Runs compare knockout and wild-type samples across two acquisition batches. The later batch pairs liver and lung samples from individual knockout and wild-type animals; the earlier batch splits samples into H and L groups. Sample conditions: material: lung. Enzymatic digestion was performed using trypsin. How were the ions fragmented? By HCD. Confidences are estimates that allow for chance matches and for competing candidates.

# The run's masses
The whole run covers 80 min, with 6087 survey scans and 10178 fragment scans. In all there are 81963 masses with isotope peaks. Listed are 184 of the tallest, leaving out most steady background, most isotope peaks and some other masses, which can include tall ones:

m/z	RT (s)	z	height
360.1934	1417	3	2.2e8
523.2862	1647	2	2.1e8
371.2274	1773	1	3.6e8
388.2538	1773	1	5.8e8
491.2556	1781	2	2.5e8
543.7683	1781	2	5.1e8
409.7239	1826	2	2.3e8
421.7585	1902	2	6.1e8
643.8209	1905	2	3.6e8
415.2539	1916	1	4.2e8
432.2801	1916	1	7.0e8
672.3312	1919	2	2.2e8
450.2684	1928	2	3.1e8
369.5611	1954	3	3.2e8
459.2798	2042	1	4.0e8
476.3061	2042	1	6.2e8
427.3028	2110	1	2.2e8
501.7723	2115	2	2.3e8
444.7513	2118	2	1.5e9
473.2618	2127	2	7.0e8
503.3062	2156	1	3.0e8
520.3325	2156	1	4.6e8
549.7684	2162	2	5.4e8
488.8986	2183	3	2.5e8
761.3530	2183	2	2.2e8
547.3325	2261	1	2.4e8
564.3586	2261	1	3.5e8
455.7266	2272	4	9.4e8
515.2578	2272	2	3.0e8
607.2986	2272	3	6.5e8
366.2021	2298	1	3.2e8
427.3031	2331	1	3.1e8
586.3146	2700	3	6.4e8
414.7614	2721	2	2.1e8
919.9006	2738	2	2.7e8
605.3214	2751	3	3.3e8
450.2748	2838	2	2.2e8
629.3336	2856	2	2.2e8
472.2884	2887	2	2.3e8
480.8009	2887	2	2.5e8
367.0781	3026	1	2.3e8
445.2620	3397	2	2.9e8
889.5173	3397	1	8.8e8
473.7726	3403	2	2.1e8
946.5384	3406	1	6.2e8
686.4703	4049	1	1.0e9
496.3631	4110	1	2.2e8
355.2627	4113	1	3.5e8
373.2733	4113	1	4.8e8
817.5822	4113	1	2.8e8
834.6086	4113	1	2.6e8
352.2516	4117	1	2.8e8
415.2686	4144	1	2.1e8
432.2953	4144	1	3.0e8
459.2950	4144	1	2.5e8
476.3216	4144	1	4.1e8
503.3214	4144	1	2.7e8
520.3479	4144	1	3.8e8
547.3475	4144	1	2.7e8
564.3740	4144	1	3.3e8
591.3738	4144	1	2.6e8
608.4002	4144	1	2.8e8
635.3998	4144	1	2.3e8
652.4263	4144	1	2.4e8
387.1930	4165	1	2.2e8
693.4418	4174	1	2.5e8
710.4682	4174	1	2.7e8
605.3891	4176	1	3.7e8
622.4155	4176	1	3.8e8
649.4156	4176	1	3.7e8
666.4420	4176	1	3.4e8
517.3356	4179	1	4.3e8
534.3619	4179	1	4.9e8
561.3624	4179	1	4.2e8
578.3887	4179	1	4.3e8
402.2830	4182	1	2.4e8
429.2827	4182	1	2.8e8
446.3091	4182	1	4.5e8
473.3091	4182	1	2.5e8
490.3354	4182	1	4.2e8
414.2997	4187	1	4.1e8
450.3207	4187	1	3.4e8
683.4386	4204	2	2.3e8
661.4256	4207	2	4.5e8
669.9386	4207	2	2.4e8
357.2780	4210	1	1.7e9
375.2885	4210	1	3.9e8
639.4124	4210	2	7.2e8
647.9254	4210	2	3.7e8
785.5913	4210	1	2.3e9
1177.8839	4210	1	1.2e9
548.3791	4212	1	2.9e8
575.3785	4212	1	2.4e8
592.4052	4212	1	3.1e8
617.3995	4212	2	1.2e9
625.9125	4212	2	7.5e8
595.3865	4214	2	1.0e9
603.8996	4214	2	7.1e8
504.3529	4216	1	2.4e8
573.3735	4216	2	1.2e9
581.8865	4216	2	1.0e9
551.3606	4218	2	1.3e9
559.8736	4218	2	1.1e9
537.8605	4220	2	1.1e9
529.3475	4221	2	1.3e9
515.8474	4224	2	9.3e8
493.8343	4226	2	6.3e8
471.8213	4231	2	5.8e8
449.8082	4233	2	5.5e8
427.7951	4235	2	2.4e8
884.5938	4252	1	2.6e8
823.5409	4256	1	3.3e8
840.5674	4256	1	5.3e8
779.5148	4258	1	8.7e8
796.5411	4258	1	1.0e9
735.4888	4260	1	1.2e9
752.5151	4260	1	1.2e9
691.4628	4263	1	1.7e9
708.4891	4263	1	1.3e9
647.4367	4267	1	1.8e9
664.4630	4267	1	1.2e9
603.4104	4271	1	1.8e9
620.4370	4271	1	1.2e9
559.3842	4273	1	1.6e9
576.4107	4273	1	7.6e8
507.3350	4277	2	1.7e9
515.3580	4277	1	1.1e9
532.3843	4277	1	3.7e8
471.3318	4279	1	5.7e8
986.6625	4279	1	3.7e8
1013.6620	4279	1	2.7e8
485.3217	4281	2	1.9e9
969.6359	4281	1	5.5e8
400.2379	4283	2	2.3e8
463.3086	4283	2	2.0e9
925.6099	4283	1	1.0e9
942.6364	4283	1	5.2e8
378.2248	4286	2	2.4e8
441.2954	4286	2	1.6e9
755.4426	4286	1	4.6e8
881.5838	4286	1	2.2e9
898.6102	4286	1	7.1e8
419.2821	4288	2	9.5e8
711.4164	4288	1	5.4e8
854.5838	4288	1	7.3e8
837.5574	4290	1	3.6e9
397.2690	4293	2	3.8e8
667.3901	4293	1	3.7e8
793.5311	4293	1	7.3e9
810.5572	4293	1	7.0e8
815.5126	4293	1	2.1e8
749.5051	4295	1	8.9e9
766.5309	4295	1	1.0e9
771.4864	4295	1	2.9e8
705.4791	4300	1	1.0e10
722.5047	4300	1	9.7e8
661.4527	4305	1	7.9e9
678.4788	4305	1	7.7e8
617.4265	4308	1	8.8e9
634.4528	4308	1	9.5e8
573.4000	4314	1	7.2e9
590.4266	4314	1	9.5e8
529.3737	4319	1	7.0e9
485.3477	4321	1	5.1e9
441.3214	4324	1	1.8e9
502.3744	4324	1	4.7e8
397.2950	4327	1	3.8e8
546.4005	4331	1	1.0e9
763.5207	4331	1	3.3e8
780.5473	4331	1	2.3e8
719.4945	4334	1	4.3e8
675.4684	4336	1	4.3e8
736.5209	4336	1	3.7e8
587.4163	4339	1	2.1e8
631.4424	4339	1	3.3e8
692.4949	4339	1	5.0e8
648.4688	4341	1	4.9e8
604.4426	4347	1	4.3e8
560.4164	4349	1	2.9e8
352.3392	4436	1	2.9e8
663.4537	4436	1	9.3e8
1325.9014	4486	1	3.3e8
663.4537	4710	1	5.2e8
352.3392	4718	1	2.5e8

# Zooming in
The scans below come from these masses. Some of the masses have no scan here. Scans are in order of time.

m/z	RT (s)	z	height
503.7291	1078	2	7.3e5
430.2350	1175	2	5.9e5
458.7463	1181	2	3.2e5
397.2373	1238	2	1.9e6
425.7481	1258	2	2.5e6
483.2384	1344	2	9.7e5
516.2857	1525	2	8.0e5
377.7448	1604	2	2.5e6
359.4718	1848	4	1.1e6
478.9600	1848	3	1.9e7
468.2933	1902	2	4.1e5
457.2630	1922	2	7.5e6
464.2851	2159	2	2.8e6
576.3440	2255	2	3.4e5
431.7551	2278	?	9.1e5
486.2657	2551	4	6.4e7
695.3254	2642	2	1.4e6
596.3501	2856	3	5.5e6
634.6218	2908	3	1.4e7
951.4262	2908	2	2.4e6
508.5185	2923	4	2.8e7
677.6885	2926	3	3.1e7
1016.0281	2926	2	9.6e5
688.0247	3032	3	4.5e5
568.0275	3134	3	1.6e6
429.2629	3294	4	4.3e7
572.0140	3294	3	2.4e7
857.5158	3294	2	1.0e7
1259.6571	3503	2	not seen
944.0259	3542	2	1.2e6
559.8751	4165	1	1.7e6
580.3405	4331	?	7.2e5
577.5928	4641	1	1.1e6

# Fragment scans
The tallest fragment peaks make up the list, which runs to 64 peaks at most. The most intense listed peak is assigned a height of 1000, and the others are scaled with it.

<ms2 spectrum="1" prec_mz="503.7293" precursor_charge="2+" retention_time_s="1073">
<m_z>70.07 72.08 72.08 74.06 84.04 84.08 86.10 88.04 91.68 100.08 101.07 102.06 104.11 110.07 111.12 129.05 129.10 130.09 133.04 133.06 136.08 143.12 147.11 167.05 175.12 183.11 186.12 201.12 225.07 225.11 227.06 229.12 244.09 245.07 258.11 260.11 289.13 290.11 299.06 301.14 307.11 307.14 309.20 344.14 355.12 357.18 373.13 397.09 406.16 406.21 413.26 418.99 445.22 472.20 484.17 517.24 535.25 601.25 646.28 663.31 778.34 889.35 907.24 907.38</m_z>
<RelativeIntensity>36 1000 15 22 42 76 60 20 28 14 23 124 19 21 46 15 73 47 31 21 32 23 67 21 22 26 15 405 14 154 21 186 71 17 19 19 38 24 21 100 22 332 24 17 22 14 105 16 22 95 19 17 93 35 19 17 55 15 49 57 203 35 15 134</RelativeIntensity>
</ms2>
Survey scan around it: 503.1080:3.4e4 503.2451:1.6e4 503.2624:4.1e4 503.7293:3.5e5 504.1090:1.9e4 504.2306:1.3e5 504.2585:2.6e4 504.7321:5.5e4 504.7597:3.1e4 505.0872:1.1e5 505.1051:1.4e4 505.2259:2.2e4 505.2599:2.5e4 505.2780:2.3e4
Peptide call: VEDQEVC[Carbamidomethyl]K, 99%
Peaks accounted for: 72.08 imm. V, 201.12 a2, 307.14 y2, 778.34 y6, 229.12 b2, 907.38 y7, 102.06 imm. E, 373.13 internal EDQ, 406.21 y3, 84.08 imm. K-NH3, 129.10 y1-H2O, 244.09 internal DQ, 147.11 y1, 663.31 y5, 535.25 y4, 646.28 y5-NH3, 130.09 y1-NH3, 84.04 imm. E-H2O, 289.13 y2-H2O, 472.20 b4, 133.04 imm. C(cam), 290.11 y2-NH3, 101.07 imm. Q, 355.12 internal EDQ-H2O, 227.06 internal ED-H2O, 88.04 imm. D, 258.11 internal QE, 260.11 internal VC[Carbamidomethyl], 517.24 y4-H2O, 245.07 internal ED, 344.14 b3, 601.25 b5, 357.18 internal QEV

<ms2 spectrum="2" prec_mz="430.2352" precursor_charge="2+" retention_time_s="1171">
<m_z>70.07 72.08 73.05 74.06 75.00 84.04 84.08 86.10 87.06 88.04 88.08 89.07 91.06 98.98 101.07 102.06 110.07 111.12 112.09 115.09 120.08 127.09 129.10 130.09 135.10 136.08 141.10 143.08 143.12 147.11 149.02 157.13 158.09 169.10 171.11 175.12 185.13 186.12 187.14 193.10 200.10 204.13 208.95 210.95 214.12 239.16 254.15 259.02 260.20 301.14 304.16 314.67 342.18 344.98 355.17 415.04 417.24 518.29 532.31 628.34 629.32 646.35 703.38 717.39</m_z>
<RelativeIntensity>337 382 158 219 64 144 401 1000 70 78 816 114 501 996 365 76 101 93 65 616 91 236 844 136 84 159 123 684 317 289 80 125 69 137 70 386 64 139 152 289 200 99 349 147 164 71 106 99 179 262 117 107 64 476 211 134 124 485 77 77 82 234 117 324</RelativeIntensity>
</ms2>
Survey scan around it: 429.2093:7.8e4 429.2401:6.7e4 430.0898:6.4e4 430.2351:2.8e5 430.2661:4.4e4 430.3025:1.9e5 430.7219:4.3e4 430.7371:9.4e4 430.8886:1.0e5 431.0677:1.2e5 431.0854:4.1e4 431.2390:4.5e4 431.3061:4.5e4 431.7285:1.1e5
Peptide call: AAAQTLER, 99%
Peaks accounted for: 86.10 imm. L/I, 143.08 b2, 115.09 a2, 518.29 y4, 175.12 y1, 101.07 imm. Q, 717.39 y6, 646.35 y5, 74.06 imm. T, 214.12 b3, 84.04 imm. E-H2O, 186.12 a3, 417.24 y3, 304.16 y2, 314.67 y5-H2O^2, 629.32 y5-NH3, 628.34 y5-H2O, 102.06 imm. E, 158.09 y1-NH3, 112.09 imm. R-NH3, 342.18 b4

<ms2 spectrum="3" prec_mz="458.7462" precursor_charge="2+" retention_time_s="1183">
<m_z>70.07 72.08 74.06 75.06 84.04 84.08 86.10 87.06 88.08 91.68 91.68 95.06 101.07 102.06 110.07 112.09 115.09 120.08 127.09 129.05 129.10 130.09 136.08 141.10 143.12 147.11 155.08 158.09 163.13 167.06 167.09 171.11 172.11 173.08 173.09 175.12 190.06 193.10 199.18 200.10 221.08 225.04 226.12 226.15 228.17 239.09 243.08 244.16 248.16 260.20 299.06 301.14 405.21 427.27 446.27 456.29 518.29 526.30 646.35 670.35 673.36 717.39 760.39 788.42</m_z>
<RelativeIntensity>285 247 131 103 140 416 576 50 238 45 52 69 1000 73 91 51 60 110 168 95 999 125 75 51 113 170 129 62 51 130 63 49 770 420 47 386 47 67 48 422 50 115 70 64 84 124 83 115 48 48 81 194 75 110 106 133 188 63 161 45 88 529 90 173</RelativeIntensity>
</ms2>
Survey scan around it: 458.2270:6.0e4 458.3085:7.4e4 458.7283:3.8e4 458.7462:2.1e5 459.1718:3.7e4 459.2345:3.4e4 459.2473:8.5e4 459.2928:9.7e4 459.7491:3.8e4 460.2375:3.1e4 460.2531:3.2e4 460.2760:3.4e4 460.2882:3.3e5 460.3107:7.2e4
Compared with scan 2, this peptide measures about 57.02 Da heavier. Shared peaks include scan 2's y1, y4, y5 and y6. Moved by the same mass: that scan's b2 to 200.10.
Peptide call: [Carbamidomethyl]-AAAQTLER, 80%
Peaks accounted for: 101.07 a1, 172.11 a2, 86.10 imm. L/I, 717.39 y6, 200.10 b2, 175.12 y1, 518.29 y4, 788.42 y7, 646.35 y5, 84.04 imm. E-H2O, 74.06 imm. T, 102.06 imm. E, 158.09 y1-NH3, 112.09 imm. R-NH3

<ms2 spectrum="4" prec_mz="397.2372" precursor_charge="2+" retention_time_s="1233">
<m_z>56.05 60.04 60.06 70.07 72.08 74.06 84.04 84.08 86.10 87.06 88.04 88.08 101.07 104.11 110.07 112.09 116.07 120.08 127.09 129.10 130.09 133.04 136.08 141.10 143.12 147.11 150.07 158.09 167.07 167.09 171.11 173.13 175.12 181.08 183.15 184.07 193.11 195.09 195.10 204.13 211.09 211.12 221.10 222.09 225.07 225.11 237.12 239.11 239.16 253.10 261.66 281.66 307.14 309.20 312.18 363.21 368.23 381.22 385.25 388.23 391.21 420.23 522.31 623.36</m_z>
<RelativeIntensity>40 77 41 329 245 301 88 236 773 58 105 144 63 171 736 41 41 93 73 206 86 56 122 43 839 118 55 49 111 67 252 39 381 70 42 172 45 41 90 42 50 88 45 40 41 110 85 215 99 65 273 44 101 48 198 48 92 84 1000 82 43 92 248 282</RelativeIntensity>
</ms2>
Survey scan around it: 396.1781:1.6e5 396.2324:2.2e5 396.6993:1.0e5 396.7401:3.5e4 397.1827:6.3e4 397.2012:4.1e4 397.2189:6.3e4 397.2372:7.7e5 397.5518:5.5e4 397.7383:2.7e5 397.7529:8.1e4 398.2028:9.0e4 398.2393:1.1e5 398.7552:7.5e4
Peptide call: GLTHPIR, 85%
Peaks accounted for: 385.25 y3, 143.12 a2, 86.10 imm. L/I, 110.07 imm. H, 175.12 y1, 70.07 imm. P, 74.06 imm. T, 623.36 y5, 261.66 y4^2, 171.11 b2, 522.31 y4, 239.11 internal TH, 312.18 y5^2, 368.23 y3-NH3, 211.12 internal TH-CO, 388.23 p-H2O^2, 158.09 y1-NH3, 221.10 internal TH-H2O, 391.21 b4-H2O, 112.09 imm. R-NH3

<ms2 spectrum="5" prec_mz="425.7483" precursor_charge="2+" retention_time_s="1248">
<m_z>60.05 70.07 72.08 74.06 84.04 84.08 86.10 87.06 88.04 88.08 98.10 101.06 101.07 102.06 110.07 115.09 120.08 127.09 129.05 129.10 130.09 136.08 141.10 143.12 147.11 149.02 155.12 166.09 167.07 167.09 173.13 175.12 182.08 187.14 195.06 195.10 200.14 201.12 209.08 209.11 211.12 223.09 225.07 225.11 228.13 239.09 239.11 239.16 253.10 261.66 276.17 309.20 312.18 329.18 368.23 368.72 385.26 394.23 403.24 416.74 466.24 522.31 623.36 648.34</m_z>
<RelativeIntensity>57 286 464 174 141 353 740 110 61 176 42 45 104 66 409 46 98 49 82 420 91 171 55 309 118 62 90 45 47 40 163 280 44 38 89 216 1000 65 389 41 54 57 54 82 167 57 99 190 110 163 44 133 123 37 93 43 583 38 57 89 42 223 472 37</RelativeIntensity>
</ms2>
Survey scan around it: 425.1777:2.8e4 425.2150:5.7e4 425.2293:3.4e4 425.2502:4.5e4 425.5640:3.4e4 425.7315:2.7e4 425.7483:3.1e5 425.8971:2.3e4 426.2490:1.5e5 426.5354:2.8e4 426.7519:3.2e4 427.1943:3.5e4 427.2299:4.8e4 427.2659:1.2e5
Relative to scan 4, this peptide measures about 57.02 Da heavier. Shared peaks include that scan's y1, y3, y4, y4^2, y5 and y5^2. Shifted by that mass: scan 4's b2 to 228.13.
Peptide call: [Carbamidomethyl]-GLTHPIR, 80%
Peaks accounted for: 200.14 a2, 86.10 imm. L/I, 385.26 y3, 623.36 y5, 110.07 imm. H, 70.07 imm. P, 175.12 y1, 522.31 y4, 74.06 imm. T, 228.13 b2, 261.66 y4^2, 312.18 y5^2, 87.06 a1, 239.11 internal TH, 368.23 y3-NH3, 416.74 p-H2O^2, 211.12 internal TH-CO, 368.72 y6^2, 466.24 b4, 329.18 b3

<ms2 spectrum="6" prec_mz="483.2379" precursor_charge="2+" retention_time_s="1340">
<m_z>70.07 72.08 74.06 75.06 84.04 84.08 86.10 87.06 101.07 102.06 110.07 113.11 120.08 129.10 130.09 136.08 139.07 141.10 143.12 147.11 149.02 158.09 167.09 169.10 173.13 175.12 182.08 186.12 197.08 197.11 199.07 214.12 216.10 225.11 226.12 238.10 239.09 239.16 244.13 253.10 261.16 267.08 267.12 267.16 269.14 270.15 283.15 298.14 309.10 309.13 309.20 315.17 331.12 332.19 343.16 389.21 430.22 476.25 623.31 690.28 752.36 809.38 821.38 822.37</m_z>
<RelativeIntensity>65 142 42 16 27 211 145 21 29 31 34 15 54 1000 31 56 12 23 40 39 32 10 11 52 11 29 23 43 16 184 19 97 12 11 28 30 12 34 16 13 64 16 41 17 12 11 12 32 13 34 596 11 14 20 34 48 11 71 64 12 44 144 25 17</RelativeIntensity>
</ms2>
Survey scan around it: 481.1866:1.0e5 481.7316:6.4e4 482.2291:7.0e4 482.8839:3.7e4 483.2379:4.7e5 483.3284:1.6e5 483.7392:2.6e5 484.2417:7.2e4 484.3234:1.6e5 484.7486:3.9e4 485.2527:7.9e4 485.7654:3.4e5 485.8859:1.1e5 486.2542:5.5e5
Peptide call: [Carbamidomethyl]-VGEFSGANK, 90%
Peaks accounted for: 129.10 a1, 84.08 imm. K-NH3, 809.38 y8, 72.08 imm. V, 214.12 b2, 476.25 y5, 623.31 y6, 261.16 y2, 120.08 imm. F, 389.21 y4, 752.36 y7, 186.12 a2, 147.11 y1, 343.16 b3, 130.09 y1-NH3, 102.06 imm. E, 84.04 imm. E-H2O, 87.06 imm. N, 332.19 y3, 244.13 y2-NH3, 216.10 internal SGA, 315.17 a3

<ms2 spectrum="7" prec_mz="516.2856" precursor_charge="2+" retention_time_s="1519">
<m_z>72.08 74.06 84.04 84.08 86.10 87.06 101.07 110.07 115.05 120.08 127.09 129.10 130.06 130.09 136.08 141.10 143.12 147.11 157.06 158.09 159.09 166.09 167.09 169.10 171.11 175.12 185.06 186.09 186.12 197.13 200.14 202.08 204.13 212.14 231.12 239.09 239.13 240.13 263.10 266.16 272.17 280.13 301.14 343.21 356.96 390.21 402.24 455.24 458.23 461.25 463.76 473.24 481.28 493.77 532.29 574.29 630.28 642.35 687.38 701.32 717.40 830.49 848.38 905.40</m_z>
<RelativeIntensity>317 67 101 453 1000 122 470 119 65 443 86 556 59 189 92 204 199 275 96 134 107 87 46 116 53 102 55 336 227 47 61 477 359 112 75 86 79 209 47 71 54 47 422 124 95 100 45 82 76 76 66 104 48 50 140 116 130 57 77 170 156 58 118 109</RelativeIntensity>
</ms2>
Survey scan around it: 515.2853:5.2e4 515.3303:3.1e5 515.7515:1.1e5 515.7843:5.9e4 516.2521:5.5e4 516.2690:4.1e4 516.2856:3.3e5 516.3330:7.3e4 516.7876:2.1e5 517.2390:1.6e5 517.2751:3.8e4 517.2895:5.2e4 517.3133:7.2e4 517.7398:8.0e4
Peptide call: SNIK[Carbamidomethyl]AAWGK, 90%
Peaks accounted for: 86.10 imm. L/I, 129.10 y1-H2O, 202.08 b2, 84.08 imm. K-NH3, 204.13 y2, 147.11 y1, 186.12 y2-H2O, 130.09 y1-NH3, 717.40 y6, 532.29 y5, 87.06 imm. N, 159.09 imm. W, 390.21 y3, 461.25 y4, 642.35 b6, 185.06 b2-NH3

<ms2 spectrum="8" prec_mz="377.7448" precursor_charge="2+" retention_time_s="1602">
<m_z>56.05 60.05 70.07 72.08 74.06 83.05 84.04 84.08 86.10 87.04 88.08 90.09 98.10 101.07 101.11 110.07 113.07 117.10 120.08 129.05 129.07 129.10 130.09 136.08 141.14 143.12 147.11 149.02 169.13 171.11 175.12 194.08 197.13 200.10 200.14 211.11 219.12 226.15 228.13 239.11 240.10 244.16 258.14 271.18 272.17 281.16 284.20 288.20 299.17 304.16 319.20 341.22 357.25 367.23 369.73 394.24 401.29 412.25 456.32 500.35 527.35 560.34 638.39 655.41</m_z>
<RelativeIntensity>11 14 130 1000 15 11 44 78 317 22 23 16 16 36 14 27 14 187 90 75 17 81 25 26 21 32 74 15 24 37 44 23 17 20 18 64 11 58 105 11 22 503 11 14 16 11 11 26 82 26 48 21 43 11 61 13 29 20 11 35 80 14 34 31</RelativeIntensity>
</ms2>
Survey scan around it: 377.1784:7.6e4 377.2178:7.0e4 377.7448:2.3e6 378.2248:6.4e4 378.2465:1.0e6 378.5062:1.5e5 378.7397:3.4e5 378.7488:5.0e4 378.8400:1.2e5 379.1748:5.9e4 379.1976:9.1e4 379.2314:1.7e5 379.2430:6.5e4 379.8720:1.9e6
Peptide call: VQAVIPK, 98%
Peaks accounted for: 72.08 imm. V, 244.16 y2, 86.10 imm. L/I, 70.07 imm. P, 228.13 b2, 299.17 b3, 129.10 y1-H2O, 527.35 y5, 84.08 imm. K-NH3, 147.11 y1, 211.11 b2-NH3, 226.15 y2-H2O, 84.04 imm. Q-NH3, 357.25 y3, 171.11 internal AV, 101.07 imm. Q, 638.39 y6-NH3, 143.12 internal AV-CO, 655.41 y6, 130.09 y1-NH3, 200.10 internal QA, 412.25 internal QAVI, 200.14 a2, 101.11 imm. K, 271.18 a3, 281.16 b3-H2O, 284.20 internal AVI, 456.32 y4

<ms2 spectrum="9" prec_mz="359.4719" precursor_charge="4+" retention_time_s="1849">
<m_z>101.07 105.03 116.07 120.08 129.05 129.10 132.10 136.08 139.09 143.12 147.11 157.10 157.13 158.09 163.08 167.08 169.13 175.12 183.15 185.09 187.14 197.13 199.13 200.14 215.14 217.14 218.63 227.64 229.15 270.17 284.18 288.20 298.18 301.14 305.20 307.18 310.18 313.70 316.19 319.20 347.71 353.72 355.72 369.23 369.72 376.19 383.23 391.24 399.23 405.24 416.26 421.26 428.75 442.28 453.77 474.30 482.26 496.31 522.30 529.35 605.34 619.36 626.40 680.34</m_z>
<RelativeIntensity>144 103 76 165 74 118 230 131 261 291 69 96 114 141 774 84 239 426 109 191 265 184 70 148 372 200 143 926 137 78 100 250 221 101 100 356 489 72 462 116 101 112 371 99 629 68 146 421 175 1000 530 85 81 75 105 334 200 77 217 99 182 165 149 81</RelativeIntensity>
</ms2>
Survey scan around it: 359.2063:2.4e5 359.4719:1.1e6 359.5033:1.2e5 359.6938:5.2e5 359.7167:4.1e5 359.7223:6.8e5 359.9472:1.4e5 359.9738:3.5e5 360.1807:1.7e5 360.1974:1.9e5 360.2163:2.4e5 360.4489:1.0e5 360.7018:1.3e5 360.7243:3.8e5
Peptide call: RRPLNTAPIQLR, 99%
Peaks accounted for: 405.24 b7^2, 369.72 b6^2, 416.26 y3, 175.12 y1, 288.20 y2, 399.23 y3-NH3, 626.40 y5, 383.23 b10^3, 101.07 imm. Q, 158.09 y1-NH3, 319.20 b5^2, 453.77 b8^2, 529.35 y4, 313.70 y5^2

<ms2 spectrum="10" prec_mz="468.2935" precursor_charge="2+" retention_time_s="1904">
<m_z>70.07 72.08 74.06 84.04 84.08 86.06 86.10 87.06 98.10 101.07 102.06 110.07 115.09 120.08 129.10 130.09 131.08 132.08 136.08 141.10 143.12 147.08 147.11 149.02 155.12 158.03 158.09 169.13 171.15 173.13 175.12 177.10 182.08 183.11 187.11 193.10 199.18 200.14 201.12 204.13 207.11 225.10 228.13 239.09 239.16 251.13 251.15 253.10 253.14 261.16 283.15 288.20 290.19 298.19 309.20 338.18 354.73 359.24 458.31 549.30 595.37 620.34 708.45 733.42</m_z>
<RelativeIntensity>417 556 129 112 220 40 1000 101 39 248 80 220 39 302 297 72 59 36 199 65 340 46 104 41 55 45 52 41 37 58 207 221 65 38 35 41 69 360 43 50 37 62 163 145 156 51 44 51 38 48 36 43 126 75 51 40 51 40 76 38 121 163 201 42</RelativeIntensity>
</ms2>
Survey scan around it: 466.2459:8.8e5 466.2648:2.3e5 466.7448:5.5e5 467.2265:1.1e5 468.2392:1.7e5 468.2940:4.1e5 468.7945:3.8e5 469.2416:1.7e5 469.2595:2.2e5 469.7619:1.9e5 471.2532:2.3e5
Peptide call: [Carbamidomethyl]-AVLHVALR, 65%
Peaks accounted for: 86.10 imm. L/I, 72.08 imm. V, 200.14 a2, 101.07 a1, 110.07 imm. H, 175.12 y1, 708.45 y6, 228.13 b2, 595.37 y5, 458.31 y4, 298.19 y5^2, 158.09 y1-NH3, 354.73 y6^2, 288.20 y2, 359.24 y3

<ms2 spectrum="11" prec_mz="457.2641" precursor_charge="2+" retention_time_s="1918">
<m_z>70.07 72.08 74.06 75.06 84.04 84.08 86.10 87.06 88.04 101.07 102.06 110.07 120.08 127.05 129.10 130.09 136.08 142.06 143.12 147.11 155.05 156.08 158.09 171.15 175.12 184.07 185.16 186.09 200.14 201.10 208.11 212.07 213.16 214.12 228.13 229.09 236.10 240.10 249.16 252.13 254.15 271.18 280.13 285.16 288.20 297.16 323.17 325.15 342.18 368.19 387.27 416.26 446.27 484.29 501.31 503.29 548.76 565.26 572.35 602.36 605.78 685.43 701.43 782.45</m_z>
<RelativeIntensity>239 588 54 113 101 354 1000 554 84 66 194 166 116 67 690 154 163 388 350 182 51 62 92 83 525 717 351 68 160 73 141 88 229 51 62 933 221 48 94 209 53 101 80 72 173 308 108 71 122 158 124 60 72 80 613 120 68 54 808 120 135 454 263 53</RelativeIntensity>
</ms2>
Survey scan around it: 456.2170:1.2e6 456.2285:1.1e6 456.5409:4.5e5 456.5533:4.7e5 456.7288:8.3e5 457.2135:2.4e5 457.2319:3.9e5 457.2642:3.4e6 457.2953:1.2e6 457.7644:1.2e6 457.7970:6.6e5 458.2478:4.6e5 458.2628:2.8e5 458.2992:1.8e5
Peptide call: NNIGLLGGR, 35%
Peaks accounted for: 86.10 imm. L/I, 229.09 b2, 572.35 y6, 87.06 a1, 175.12 y1, 685.43 y7, 342.18 b3, 158.09 y1-NH3, 212.07 b2-NH3, 201.10 a2, 285.16 internal NIG, 325.15 b3-NH3, 228.13 internal LGG, 782.45 y8-NH3

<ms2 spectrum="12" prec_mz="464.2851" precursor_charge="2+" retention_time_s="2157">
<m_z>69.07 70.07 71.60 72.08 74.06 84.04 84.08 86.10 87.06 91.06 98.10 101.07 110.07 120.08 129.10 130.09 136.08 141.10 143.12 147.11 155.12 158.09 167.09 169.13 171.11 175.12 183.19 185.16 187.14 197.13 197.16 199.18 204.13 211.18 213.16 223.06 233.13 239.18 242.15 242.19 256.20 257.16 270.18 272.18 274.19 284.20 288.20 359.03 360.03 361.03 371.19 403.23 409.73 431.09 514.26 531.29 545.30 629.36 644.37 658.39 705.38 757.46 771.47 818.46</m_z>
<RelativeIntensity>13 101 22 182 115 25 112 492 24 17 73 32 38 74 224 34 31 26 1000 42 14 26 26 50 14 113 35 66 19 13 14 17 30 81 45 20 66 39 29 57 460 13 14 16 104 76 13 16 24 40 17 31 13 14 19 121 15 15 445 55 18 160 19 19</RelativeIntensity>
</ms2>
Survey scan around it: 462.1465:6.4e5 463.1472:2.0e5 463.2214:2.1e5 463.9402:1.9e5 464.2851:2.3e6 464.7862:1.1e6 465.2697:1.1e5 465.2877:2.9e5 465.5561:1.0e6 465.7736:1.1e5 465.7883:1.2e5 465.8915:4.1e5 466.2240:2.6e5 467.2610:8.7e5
Peptide call: LVALGAEVR, 99%
Peaks accounted for: 143.12 internal VA-CO, 86.10 imm. L/I, 256.20 a3, 644.37 y6, 72.08 imm. V, 531.29 y5, 175.12 y1, 274.19 y2, 284.20 b3, 185.16 a2, 213.16 b2, 403.23 y3, 242.15 internal ALG, 158.09 y1-NH3, 84.04 imm. E-H2O, 514.26 y5-NH3, 371.19 internal LGAE, 171.11 internal VA, 257.16 y2-NH3

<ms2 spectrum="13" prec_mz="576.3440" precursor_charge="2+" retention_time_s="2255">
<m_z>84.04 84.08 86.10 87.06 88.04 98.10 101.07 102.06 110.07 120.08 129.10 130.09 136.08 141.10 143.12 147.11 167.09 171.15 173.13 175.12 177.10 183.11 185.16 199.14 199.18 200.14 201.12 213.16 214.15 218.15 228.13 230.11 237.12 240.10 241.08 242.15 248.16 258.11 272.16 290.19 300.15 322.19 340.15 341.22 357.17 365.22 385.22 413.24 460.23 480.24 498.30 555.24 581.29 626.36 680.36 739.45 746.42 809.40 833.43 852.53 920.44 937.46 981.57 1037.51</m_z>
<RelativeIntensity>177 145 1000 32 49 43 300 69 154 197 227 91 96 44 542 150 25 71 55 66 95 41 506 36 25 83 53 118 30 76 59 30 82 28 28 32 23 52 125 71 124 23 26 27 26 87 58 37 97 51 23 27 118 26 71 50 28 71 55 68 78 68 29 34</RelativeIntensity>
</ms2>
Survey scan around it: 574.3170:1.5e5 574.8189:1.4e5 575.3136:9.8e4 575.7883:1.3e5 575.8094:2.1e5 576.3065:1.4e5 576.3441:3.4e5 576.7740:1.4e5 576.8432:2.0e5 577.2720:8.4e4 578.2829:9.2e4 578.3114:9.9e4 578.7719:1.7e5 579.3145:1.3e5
Peptide call: [Carbamidomethyl]-LEILQIHTK, 70%
Peaks accounted for: 86.10 imm. L/I, 143.12 a1, 101.07 imm. Q, 129.10 y1-H2O, 84.04 imm. E-H2O, 110.07 imm. H, 147.11 y1, 84.08 imm. K-NH3, 272.16 a2, 300.15 b2, 130.09 y1-NH3, 102.06 imm. E, 852.53 y7, 385.22 y3, 739.45 y6, 413.24 b3, 981.57 y8, 626.36 y5, 498.30 y4, 248.16 y2

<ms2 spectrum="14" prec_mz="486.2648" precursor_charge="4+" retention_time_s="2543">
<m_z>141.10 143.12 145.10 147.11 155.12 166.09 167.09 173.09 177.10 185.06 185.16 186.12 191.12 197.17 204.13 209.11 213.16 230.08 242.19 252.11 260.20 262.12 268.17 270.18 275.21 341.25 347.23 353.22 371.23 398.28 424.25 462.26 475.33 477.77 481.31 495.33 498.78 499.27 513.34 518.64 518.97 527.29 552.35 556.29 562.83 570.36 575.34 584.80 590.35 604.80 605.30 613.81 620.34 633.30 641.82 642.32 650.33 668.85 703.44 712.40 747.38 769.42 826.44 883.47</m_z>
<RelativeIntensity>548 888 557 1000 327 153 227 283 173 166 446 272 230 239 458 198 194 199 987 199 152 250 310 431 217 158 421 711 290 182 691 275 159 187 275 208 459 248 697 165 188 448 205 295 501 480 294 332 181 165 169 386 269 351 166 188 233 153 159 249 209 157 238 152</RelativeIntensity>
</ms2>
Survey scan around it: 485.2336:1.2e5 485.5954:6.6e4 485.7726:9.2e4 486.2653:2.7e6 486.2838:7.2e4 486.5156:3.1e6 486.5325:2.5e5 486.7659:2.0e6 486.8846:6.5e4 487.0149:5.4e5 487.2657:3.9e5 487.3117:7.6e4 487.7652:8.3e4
Peptide call: [Carbamidomethyl]-KVITAFNDGLNHLDSLK, 65%
Peaks accounted for: 147.11 y1, 242.19 y2-H2O, 570.36 b5, 498.78 y9^2, 347.23 y3, 268.17 b2-NH3, 556.29 y10^2, 575.34 y5, 462.26 y4, 481.31 b4-H2O, 186.12 b1, 712.40 y6, 826.44 y7, 552.35 b5-H2O, 398.28 b3, 605.30 y11-NH3^2 13C, 604.80 y11-NH3^2, 260.20 y2

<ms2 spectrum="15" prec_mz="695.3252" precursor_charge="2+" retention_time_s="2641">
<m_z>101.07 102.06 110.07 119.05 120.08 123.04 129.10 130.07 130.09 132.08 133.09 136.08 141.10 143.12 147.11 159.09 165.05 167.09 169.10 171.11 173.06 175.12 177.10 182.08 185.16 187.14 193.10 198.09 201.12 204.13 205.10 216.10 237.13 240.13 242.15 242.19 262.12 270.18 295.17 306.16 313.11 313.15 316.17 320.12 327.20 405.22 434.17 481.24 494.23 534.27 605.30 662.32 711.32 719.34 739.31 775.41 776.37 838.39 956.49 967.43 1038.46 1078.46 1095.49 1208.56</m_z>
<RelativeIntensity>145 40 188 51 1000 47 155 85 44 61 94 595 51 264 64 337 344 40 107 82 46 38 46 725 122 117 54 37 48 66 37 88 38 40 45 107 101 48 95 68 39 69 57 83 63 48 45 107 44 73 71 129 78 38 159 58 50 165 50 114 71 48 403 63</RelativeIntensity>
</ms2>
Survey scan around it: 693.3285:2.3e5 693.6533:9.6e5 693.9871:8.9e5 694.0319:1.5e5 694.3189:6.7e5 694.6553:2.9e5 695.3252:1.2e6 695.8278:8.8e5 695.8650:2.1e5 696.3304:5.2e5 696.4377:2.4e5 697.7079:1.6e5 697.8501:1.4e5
Peptide call: DGFNPAHVEAGLY, 99%
Peaks accounted for: 120.08 imm. F, 182.08 y1, 136.08 imm. Y, 1095.49 b11, 143.12 internal GL-CO, 110.07 imm. H, 838.39 b8, 739.31 b7, 967.43 b9, 169.10 internal PA, 262.12 internal FN, 295.17 y2, 320.12 b3, 171.11 internal GL, 711.32 a7, 534.27 internal PAHVE, 1038.46 b10, 605.30 internal PAHVEA, 306.16 internal PAH, 1208.56 b12, 141.10 internal PA-CO, 956.49 y9, 1078.46 b11-NH3, 405.22 internal PAHV, 173.06 b2, 434.17 b4, 242.15 internal AGL, 102.06 imm. E, 237.13 internal HV, 205.10 internal GF

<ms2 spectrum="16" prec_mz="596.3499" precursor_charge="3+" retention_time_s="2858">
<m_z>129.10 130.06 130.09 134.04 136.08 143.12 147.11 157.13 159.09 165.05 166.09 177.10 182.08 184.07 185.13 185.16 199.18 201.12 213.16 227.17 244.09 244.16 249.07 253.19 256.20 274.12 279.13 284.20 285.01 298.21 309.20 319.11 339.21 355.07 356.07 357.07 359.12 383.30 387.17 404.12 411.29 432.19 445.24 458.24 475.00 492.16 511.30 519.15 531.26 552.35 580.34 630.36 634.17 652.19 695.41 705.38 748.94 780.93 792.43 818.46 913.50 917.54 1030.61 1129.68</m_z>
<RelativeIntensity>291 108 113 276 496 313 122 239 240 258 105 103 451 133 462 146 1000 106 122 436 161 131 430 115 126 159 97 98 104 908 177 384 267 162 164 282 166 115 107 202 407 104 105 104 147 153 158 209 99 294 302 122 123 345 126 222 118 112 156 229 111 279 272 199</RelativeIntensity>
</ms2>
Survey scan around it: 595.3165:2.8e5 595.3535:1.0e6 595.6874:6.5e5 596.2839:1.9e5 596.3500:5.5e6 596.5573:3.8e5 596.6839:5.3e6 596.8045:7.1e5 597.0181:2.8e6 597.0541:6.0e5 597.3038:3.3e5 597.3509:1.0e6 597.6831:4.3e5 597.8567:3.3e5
Peptide call: LLGNM[Oxidation]IVIVLGHH[Carbamidomethyl]LGK, 70%
Peaks accounted for: 199.18 a2, 227.17 b2, 319.11 internal GNM[Oxidation], 129.10 y1-H2O, 917.54 y8, 1030.61 y9, 818.46 y7, 705.38 y6, 1129.68 y10, 511.30 y4, 695.41 y12^2, 256.20 a3, 630.36 b12-NH3^2, 147.11 y1, 748.94 y14-CH4SO^2, 130.09 y1-NH3, 780.93 y14^2, 432.19 internal LGNM[Oxidation], 284.20 b3

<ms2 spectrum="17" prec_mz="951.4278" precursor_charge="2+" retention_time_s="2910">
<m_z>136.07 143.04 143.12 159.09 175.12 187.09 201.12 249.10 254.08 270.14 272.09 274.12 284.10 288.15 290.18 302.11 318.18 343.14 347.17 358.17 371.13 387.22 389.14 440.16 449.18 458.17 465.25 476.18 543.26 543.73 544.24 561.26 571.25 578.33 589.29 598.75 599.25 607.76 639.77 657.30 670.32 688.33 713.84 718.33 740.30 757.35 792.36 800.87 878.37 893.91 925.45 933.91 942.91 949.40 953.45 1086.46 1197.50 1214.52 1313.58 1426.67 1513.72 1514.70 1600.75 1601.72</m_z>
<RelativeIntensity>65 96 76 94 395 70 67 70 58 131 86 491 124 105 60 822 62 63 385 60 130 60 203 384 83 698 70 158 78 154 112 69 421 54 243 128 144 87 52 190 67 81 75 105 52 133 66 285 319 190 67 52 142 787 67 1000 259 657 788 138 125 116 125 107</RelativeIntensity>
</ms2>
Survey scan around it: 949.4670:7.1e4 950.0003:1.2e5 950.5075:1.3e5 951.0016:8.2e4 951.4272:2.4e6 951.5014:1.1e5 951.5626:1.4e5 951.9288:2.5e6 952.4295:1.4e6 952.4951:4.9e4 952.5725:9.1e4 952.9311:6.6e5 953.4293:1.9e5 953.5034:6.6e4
Peptide call: DWSSIVQHAC[Carbamidomethyl]ELEGDR, 99%
Peaks accounted for: 1086.46 y9, 302.11 b2, 1313.58 y11, 949.40 y8, 458.17 b4-H2O, 1214.52 y10, 274.12 a2, 571.25 b5-H2O, 175.12 y1, 347.17 y3, 878.37 y7, 800.87 y14^2, 1197.50 y10-NH3, 589.29 y5, 389.14 b3, 893.91 y15^2, 657.30 y11^2, 476.18 b4, 543.73 y9^2, 599.25 y10-NH3^2, 942.91 p-NH3^2, 1426.67 y12, 757.35 y13^2, 270.14 internal SSI-H2O, 371.13 b3-H2O, 598.75 y10-H2O^2, 1600.75 y14, 284.10 b2-H2O, 288.15 internal SSI, 718.33 y6, 159.09 imm. W, 607.76 y10^2, 688.33 b6, 953.45 b8, 925.45 a8, 201.12 internal SI, 670.32 b6-H2O, 792.36 y14-NH3^2, 387.22 internal SSIV

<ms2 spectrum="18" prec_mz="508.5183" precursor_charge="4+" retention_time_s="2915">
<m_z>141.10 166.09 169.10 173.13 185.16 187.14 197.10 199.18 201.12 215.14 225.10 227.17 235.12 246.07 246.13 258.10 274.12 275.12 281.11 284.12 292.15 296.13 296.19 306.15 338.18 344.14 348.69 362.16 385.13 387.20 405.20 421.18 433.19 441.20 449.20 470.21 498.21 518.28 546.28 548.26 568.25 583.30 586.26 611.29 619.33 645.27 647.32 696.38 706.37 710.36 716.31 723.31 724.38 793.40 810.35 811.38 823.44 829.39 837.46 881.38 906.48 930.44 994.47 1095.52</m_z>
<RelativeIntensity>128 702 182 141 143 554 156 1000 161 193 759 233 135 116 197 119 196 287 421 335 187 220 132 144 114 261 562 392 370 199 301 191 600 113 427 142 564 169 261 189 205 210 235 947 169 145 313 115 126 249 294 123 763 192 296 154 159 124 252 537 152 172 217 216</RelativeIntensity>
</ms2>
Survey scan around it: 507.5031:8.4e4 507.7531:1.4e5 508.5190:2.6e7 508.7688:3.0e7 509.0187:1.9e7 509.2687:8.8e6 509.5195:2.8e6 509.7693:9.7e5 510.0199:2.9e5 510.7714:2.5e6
Peptide call: LLSHC[Carbamidomethyl]LLVTLASHHPADF, 99%
Peaks accounted for: 199.18 a2, 611.29 b5, 724.38 b6, 225.10 internal SH, 166.09 y1, 433.19 internal ASHH, 498.21 internal LSHC[Carbamidomethyl], 187.14 internal TL-CO, 881.38 y8, 449.20 y4, 281.11 y2, 362.16 internal SHH, 385.13 internal SHC[Carbamidomethyl], 284.12 internal PAD, 810.35 y7, 275.12 internal HH, 344.14 internal SHH-H2O, 837.46 b7, 586.26 y5, 227.17 b2, 296.13 internal ASH, 994.47 y9, 1095.52 y10, 583.30 a5, 568.25 y5-H2O, 387.20 internal C[Carbamidomethyl]LL, 246.13 internal C[Carbamidomethyl]L-CO, 274.12 internal C[Carbamidomethyl]L, 215.14 internal TL, 421.18 internal HPAD, 548.26 y10^2, 169.10 internal PA, 201.12 internal LS, 197.10 internal SH-CO, 306.15 b5^2, 173.13 internal LS-CO, 235.12 internal HP, 296.19 b3-H2O, 141.10 internal PA-CO, 706.37 b6-H2O, 723.31 y6, 696.38 a6, 338.18 internal LSH, 441.20 y8^2

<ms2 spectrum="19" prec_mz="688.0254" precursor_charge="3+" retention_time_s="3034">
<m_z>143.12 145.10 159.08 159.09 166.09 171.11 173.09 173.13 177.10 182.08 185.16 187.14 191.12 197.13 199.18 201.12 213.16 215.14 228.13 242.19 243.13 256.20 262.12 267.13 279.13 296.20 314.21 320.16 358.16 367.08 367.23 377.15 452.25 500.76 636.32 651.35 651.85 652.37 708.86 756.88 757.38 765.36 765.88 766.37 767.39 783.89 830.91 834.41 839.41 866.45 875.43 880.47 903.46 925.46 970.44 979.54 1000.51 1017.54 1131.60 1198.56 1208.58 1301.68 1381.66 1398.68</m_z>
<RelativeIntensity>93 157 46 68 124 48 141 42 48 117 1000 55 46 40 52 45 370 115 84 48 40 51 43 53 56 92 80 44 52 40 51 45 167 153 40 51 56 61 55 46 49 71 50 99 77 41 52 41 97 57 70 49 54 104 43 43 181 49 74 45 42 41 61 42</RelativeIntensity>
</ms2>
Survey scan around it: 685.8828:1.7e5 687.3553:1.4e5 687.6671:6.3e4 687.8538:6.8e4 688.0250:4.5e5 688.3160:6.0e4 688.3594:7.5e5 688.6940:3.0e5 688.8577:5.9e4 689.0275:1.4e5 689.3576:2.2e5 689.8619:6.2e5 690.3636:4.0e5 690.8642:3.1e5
Peptide call: VITAFNDGLNHLDSLKGTF, 99%
Peaks accounted for: 185.16 a2, 213.16 b2, 1000.51 y9-NH3, 452.25 y4, 145.10 internal TA-CO, 500.76 y9-NH3^2, 173.09 internal TA, 166.09 y1, 215.14 internal IT, 925.46 y17^2, 839.41 y15^2, 143.12 internal GL-CO, 296.20 b3-H2O, 228.13 internal LN, 314.21 b3, 767.39 y7, 651.85 y12^2 13C, 708.86 y13^2, 187.14 internal IT-CO, 267.13 y2, 830.91 y15-NH3^2, 367.23 b4-H2O, 651.35 y12^2, 765.88 y14^2, 757.38 y14-H2O^2 13C, 880.47 y8, 1017.54 y9, 242.19 internal LK, 171.11 internal GL, 756.88 y14-H2O^2, 159.08 internal GT, 377.15 internal FND, 201.12 internal SL, 320.16 internal TAF, 262.12 internal FN, 173.13 internal SL-CO, 1301.68 y12, 197.13 internal IT-H2O

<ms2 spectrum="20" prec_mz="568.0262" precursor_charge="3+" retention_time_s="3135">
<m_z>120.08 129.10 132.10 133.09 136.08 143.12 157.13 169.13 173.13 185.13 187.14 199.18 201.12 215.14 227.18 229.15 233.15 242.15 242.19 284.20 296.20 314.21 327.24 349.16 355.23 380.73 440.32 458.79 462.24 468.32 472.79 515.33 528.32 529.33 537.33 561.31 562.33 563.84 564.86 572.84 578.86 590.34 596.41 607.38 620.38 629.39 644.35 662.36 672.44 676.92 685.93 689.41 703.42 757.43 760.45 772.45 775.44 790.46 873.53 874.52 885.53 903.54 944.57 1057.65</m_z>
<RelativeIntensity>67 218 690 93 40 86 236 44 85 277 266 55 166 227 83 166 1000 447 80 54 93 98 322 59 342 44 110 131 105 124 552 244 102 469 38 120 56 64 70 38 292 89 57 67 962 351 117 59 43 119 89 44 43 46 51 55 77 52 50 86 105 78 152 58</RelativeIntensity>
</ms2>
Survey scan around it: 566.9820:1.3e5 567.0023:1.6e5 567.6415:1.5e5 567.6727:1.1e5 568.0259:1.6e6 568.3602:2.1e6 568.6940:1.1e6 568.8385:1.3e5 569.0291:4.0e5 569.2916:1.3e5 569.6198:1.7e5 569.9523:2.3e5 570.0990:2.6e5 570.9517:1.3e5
Peptide call: LAGLLKPGGHLVTLVTL, 99%
Peaks accounted for: 233.15 y2, 620.38 b13-H2O^2, 132.10 y1, 472.79 b10^2, 529.33 b11^2, 242.15 b3, 629.39 b13^2, 355.23 b4, 327.24 a4, 578.86 b12^2, 185.13 b2, 157.13 a2, 215.14 y2-H2O, 201.12 internal VT, 944.57 b10, 468.32 b5, 561.31 internal PGGHLV, 676.92 b14-H2O^2, 440.32 a5, 462.24 internal PGGHL, 314.21 y3-H2O, 685.93 b14^2, 173.13 internal VT-CO, 227.18 internal LL, 242.19 internal LK, 349.16 internal PGGH, 1057.65 b11, 596.41 b6, 199.18 internal LL-CO, 284.20 internal GLL

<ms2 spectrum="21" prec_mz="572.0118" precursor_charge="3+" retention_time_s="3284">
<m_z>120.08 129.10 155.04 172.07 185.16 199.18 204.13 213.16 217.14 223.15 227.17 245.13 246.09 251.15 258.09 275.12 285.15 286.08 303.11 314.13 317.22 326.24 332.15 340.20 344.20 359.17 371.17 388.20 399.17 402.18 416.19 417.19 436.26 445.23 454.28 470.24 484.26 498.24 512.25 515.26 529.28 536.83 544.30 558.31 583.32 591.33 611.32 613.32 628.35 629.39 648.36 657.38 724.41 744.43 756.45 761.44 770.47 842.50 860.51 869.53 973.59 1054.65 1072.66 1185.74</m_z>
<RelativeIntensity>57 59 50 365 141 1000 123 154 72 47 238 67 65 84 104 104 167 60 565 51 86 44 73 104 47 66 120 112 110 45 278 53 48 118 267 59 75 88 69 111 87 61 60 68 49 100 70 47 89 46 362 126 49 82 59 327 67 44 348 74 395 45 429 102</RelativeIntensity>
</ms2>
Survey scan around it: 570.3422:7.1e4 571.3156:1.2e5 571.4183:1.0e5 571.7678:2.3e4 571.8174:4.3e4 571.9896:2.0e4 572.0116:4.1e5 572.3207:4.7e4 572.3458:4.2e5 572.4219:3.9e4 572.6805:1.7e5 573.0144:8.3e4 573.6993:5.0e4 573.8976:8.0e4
Peptide call: LLGNMIVIVLGHHLGK, 99%
Peaks accounted for: 199.18 a2, 303.11 internal GNM, 1072.66 y10, 973.59 y9, 172.07 internal GN, 648.36 y6, 860.51 y8, 761.44 y7, 416.19 internal LGNM, 454.28 y4, 227.17 b2, 285.15 internal LGN, 213.16 internal IV, 185.16 internal IV-CO, 204.13 y2, 445.23 internal LGHH, 1185.74 y11, 591.33 y5, 529.28 b5, 317.22 y3, 251.15 internal HL, 744.43 y14^2, 332.15 internal GHH, 217.14 internal MI-CO, 512.25 b5-NH3, 245.13 internal MI, 359.17 internal NMI, 246.09 internal NM, 536.83 y10^2, 129.10 y1-H2O, 724.41 b7-NH3, 436.26 y4-H2O, 344.20 internal MIV, 223.15 internal HL-CO, 326.24 internal IVI

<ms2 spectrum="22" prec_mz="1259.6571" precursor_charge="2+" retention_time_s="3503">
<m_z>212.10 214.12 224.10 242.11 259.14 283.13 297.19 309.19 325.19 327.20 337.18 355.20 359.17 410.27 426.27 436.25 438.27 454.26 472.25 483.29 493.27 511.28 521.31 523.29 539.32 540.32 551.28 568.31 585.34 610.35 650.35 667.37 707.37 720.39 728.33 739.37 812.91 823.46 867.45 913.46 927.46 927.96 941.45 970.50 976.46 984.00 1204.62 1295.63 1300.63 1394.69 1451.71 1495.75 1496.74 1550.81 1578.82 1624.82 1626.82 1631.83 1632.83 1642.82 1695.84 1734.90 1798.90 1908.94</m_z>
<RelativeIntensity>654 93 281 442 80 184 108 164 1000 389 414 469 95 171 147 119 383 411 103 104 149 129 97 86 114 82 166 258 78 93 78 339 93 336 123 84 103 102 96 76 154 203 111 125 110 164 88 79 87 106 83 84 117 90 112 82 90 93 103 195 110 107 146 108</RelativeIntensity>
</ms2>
Peptide call: GVPGSIVNVSSM[Oxidation]VAHVTFPNLITY, 90%
Peaks accounted for: 720.39 y6, 283.13 y2, 493.27 b6-H2O, 1798.90 b18, 511.28 b6, 1695.84 y15, 1908.94 y17, 1734.90 b18-CH4SO, 483.29 a6, 1632.83 y15-CH4SO 13C, 823.46 b9, 867.45 y7, 707.37 b8-NH3, 1631.83 y15-CH4SO, 610.35 b7, 1550.81 b16, 1204.62 y10, 1451.71 b15

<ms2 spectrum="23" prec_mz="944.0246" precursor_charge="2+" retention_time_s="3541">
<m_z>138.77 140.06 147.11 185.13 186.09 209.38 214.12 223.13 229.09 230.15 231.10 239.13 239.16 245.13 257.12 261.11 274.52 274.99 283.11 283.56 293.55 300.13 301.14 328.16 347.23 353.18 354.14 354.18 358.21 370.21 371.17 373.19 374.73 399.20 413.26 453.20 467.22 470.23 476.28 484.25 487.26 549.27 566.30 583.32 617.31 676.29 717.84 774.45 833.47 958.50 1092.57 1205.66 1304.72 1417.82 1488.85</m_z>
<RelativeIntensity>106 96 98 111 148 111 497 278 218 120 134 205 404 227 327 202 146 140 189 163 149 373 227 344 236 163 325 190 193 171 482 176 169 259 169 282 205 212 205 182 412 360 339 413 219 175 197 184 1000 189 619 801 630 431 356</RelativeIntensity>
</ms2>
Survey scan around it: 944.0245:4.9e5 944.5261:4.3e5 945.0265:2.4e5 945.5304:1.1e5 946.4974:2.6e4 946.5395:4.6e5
Peptide call: VNNAALVIMQPFLEVTK, 99%
Peaks accounted for: 833.47 y7, 1205.66 y10, 1304.72 y11, 1092.57 y9, 214.12 b2, 371.17 internal NNAA, 1417.82 y12, 583.32 b6, 487.26 internal PFLE, 300.13 internal NNA, 1488.85 y13, 328.16 b3, 566.30 b6-NH3, 257.12 internal NAA, 453.20 b5-NH3, 399.20 b4, 347.23 y3, 245.13 internal PF, 229.09 internal NN, 470.23 b5, 476.28 y4, 358.21 internal PFL, 373.19 internal IMQ, 370.21 internal NAAL, 186.09 internal NA, 230.15 y2-H2O, 185.13 internal AL, 147.11 y1

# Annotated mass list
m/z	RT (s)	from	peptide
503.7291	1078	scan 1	VEDQEVC[Carbamidomethyl]K
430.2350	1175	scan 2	AAAQTLER
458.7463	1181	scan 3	[Carbamidomethyl]-AAAQTLER (uncertain)
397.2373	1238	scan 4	GLTHPIR
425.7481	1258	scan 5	[Carbamidomethyl]-GLTHPIR (uncertain)
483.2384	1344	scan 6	[Carbamidomethyl]-VGEFSGANK
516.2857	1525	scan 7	SNIK[Carbamidomethyl]AAWGK
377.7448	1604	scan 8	VQAVIPK
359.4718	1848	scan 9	RRPLNTAPIQLR
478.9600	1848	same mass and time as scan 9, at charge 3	RRPLNTAPIQLR
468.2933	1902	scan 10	[Carbamidomethyl]-AVLHVALR (uncertain)
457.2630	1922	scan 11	NNIGLLGGR (only a guess)
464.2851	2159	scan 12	LVALGAEVR
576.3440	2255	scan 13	[Carbamidomethyl]-LEILQIHTK (uncertain)
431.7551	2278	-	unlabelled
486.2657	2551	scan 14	[Carbamidomethyl]-KVITAFNDGLNHLDSLK (uncertain)
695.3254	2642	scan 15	DGFNPAHVEAGLY
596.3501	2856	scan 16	LLGNM[Oxidation]IVIVLGHH[Carbamidomethyl]LGK (uncertain)
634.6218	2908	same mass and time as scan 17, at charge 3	DWSSIVQHAC[Carbamidomethyl]ELEGDR
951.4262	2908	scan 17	DWSSIVQHAC[Carbamidomethyl]ELEGDR
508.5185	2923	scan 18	LLSHC[Carbamidomethyl]LLVTLASHHPADF
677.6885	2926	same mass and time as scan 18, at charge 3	LLSHC[Carbamidomethyl]LLVTLASHHPADF
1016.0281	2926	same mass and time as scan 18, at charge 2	LLSHC[Carbamidomethyl]LLVTLASHHPADF
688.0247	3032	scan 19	VITAFNDGLNHLDSLKGTF
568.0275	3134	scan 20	LAGLLKPGGHLVTLVTL
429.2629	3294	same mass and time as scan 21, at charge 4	LLGNMIVIVLGHHLGK
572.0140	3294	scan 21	LLGNMIVIVLGHHLGK
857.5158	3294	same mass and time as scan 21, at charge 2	LLGNMIVIVLGHHLGK
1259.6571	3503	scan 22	GVPGSIVNVSSM[Oxidation]VAHVTFPNLITY
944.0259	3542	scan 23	VNNAALVIMQPFLEVTK
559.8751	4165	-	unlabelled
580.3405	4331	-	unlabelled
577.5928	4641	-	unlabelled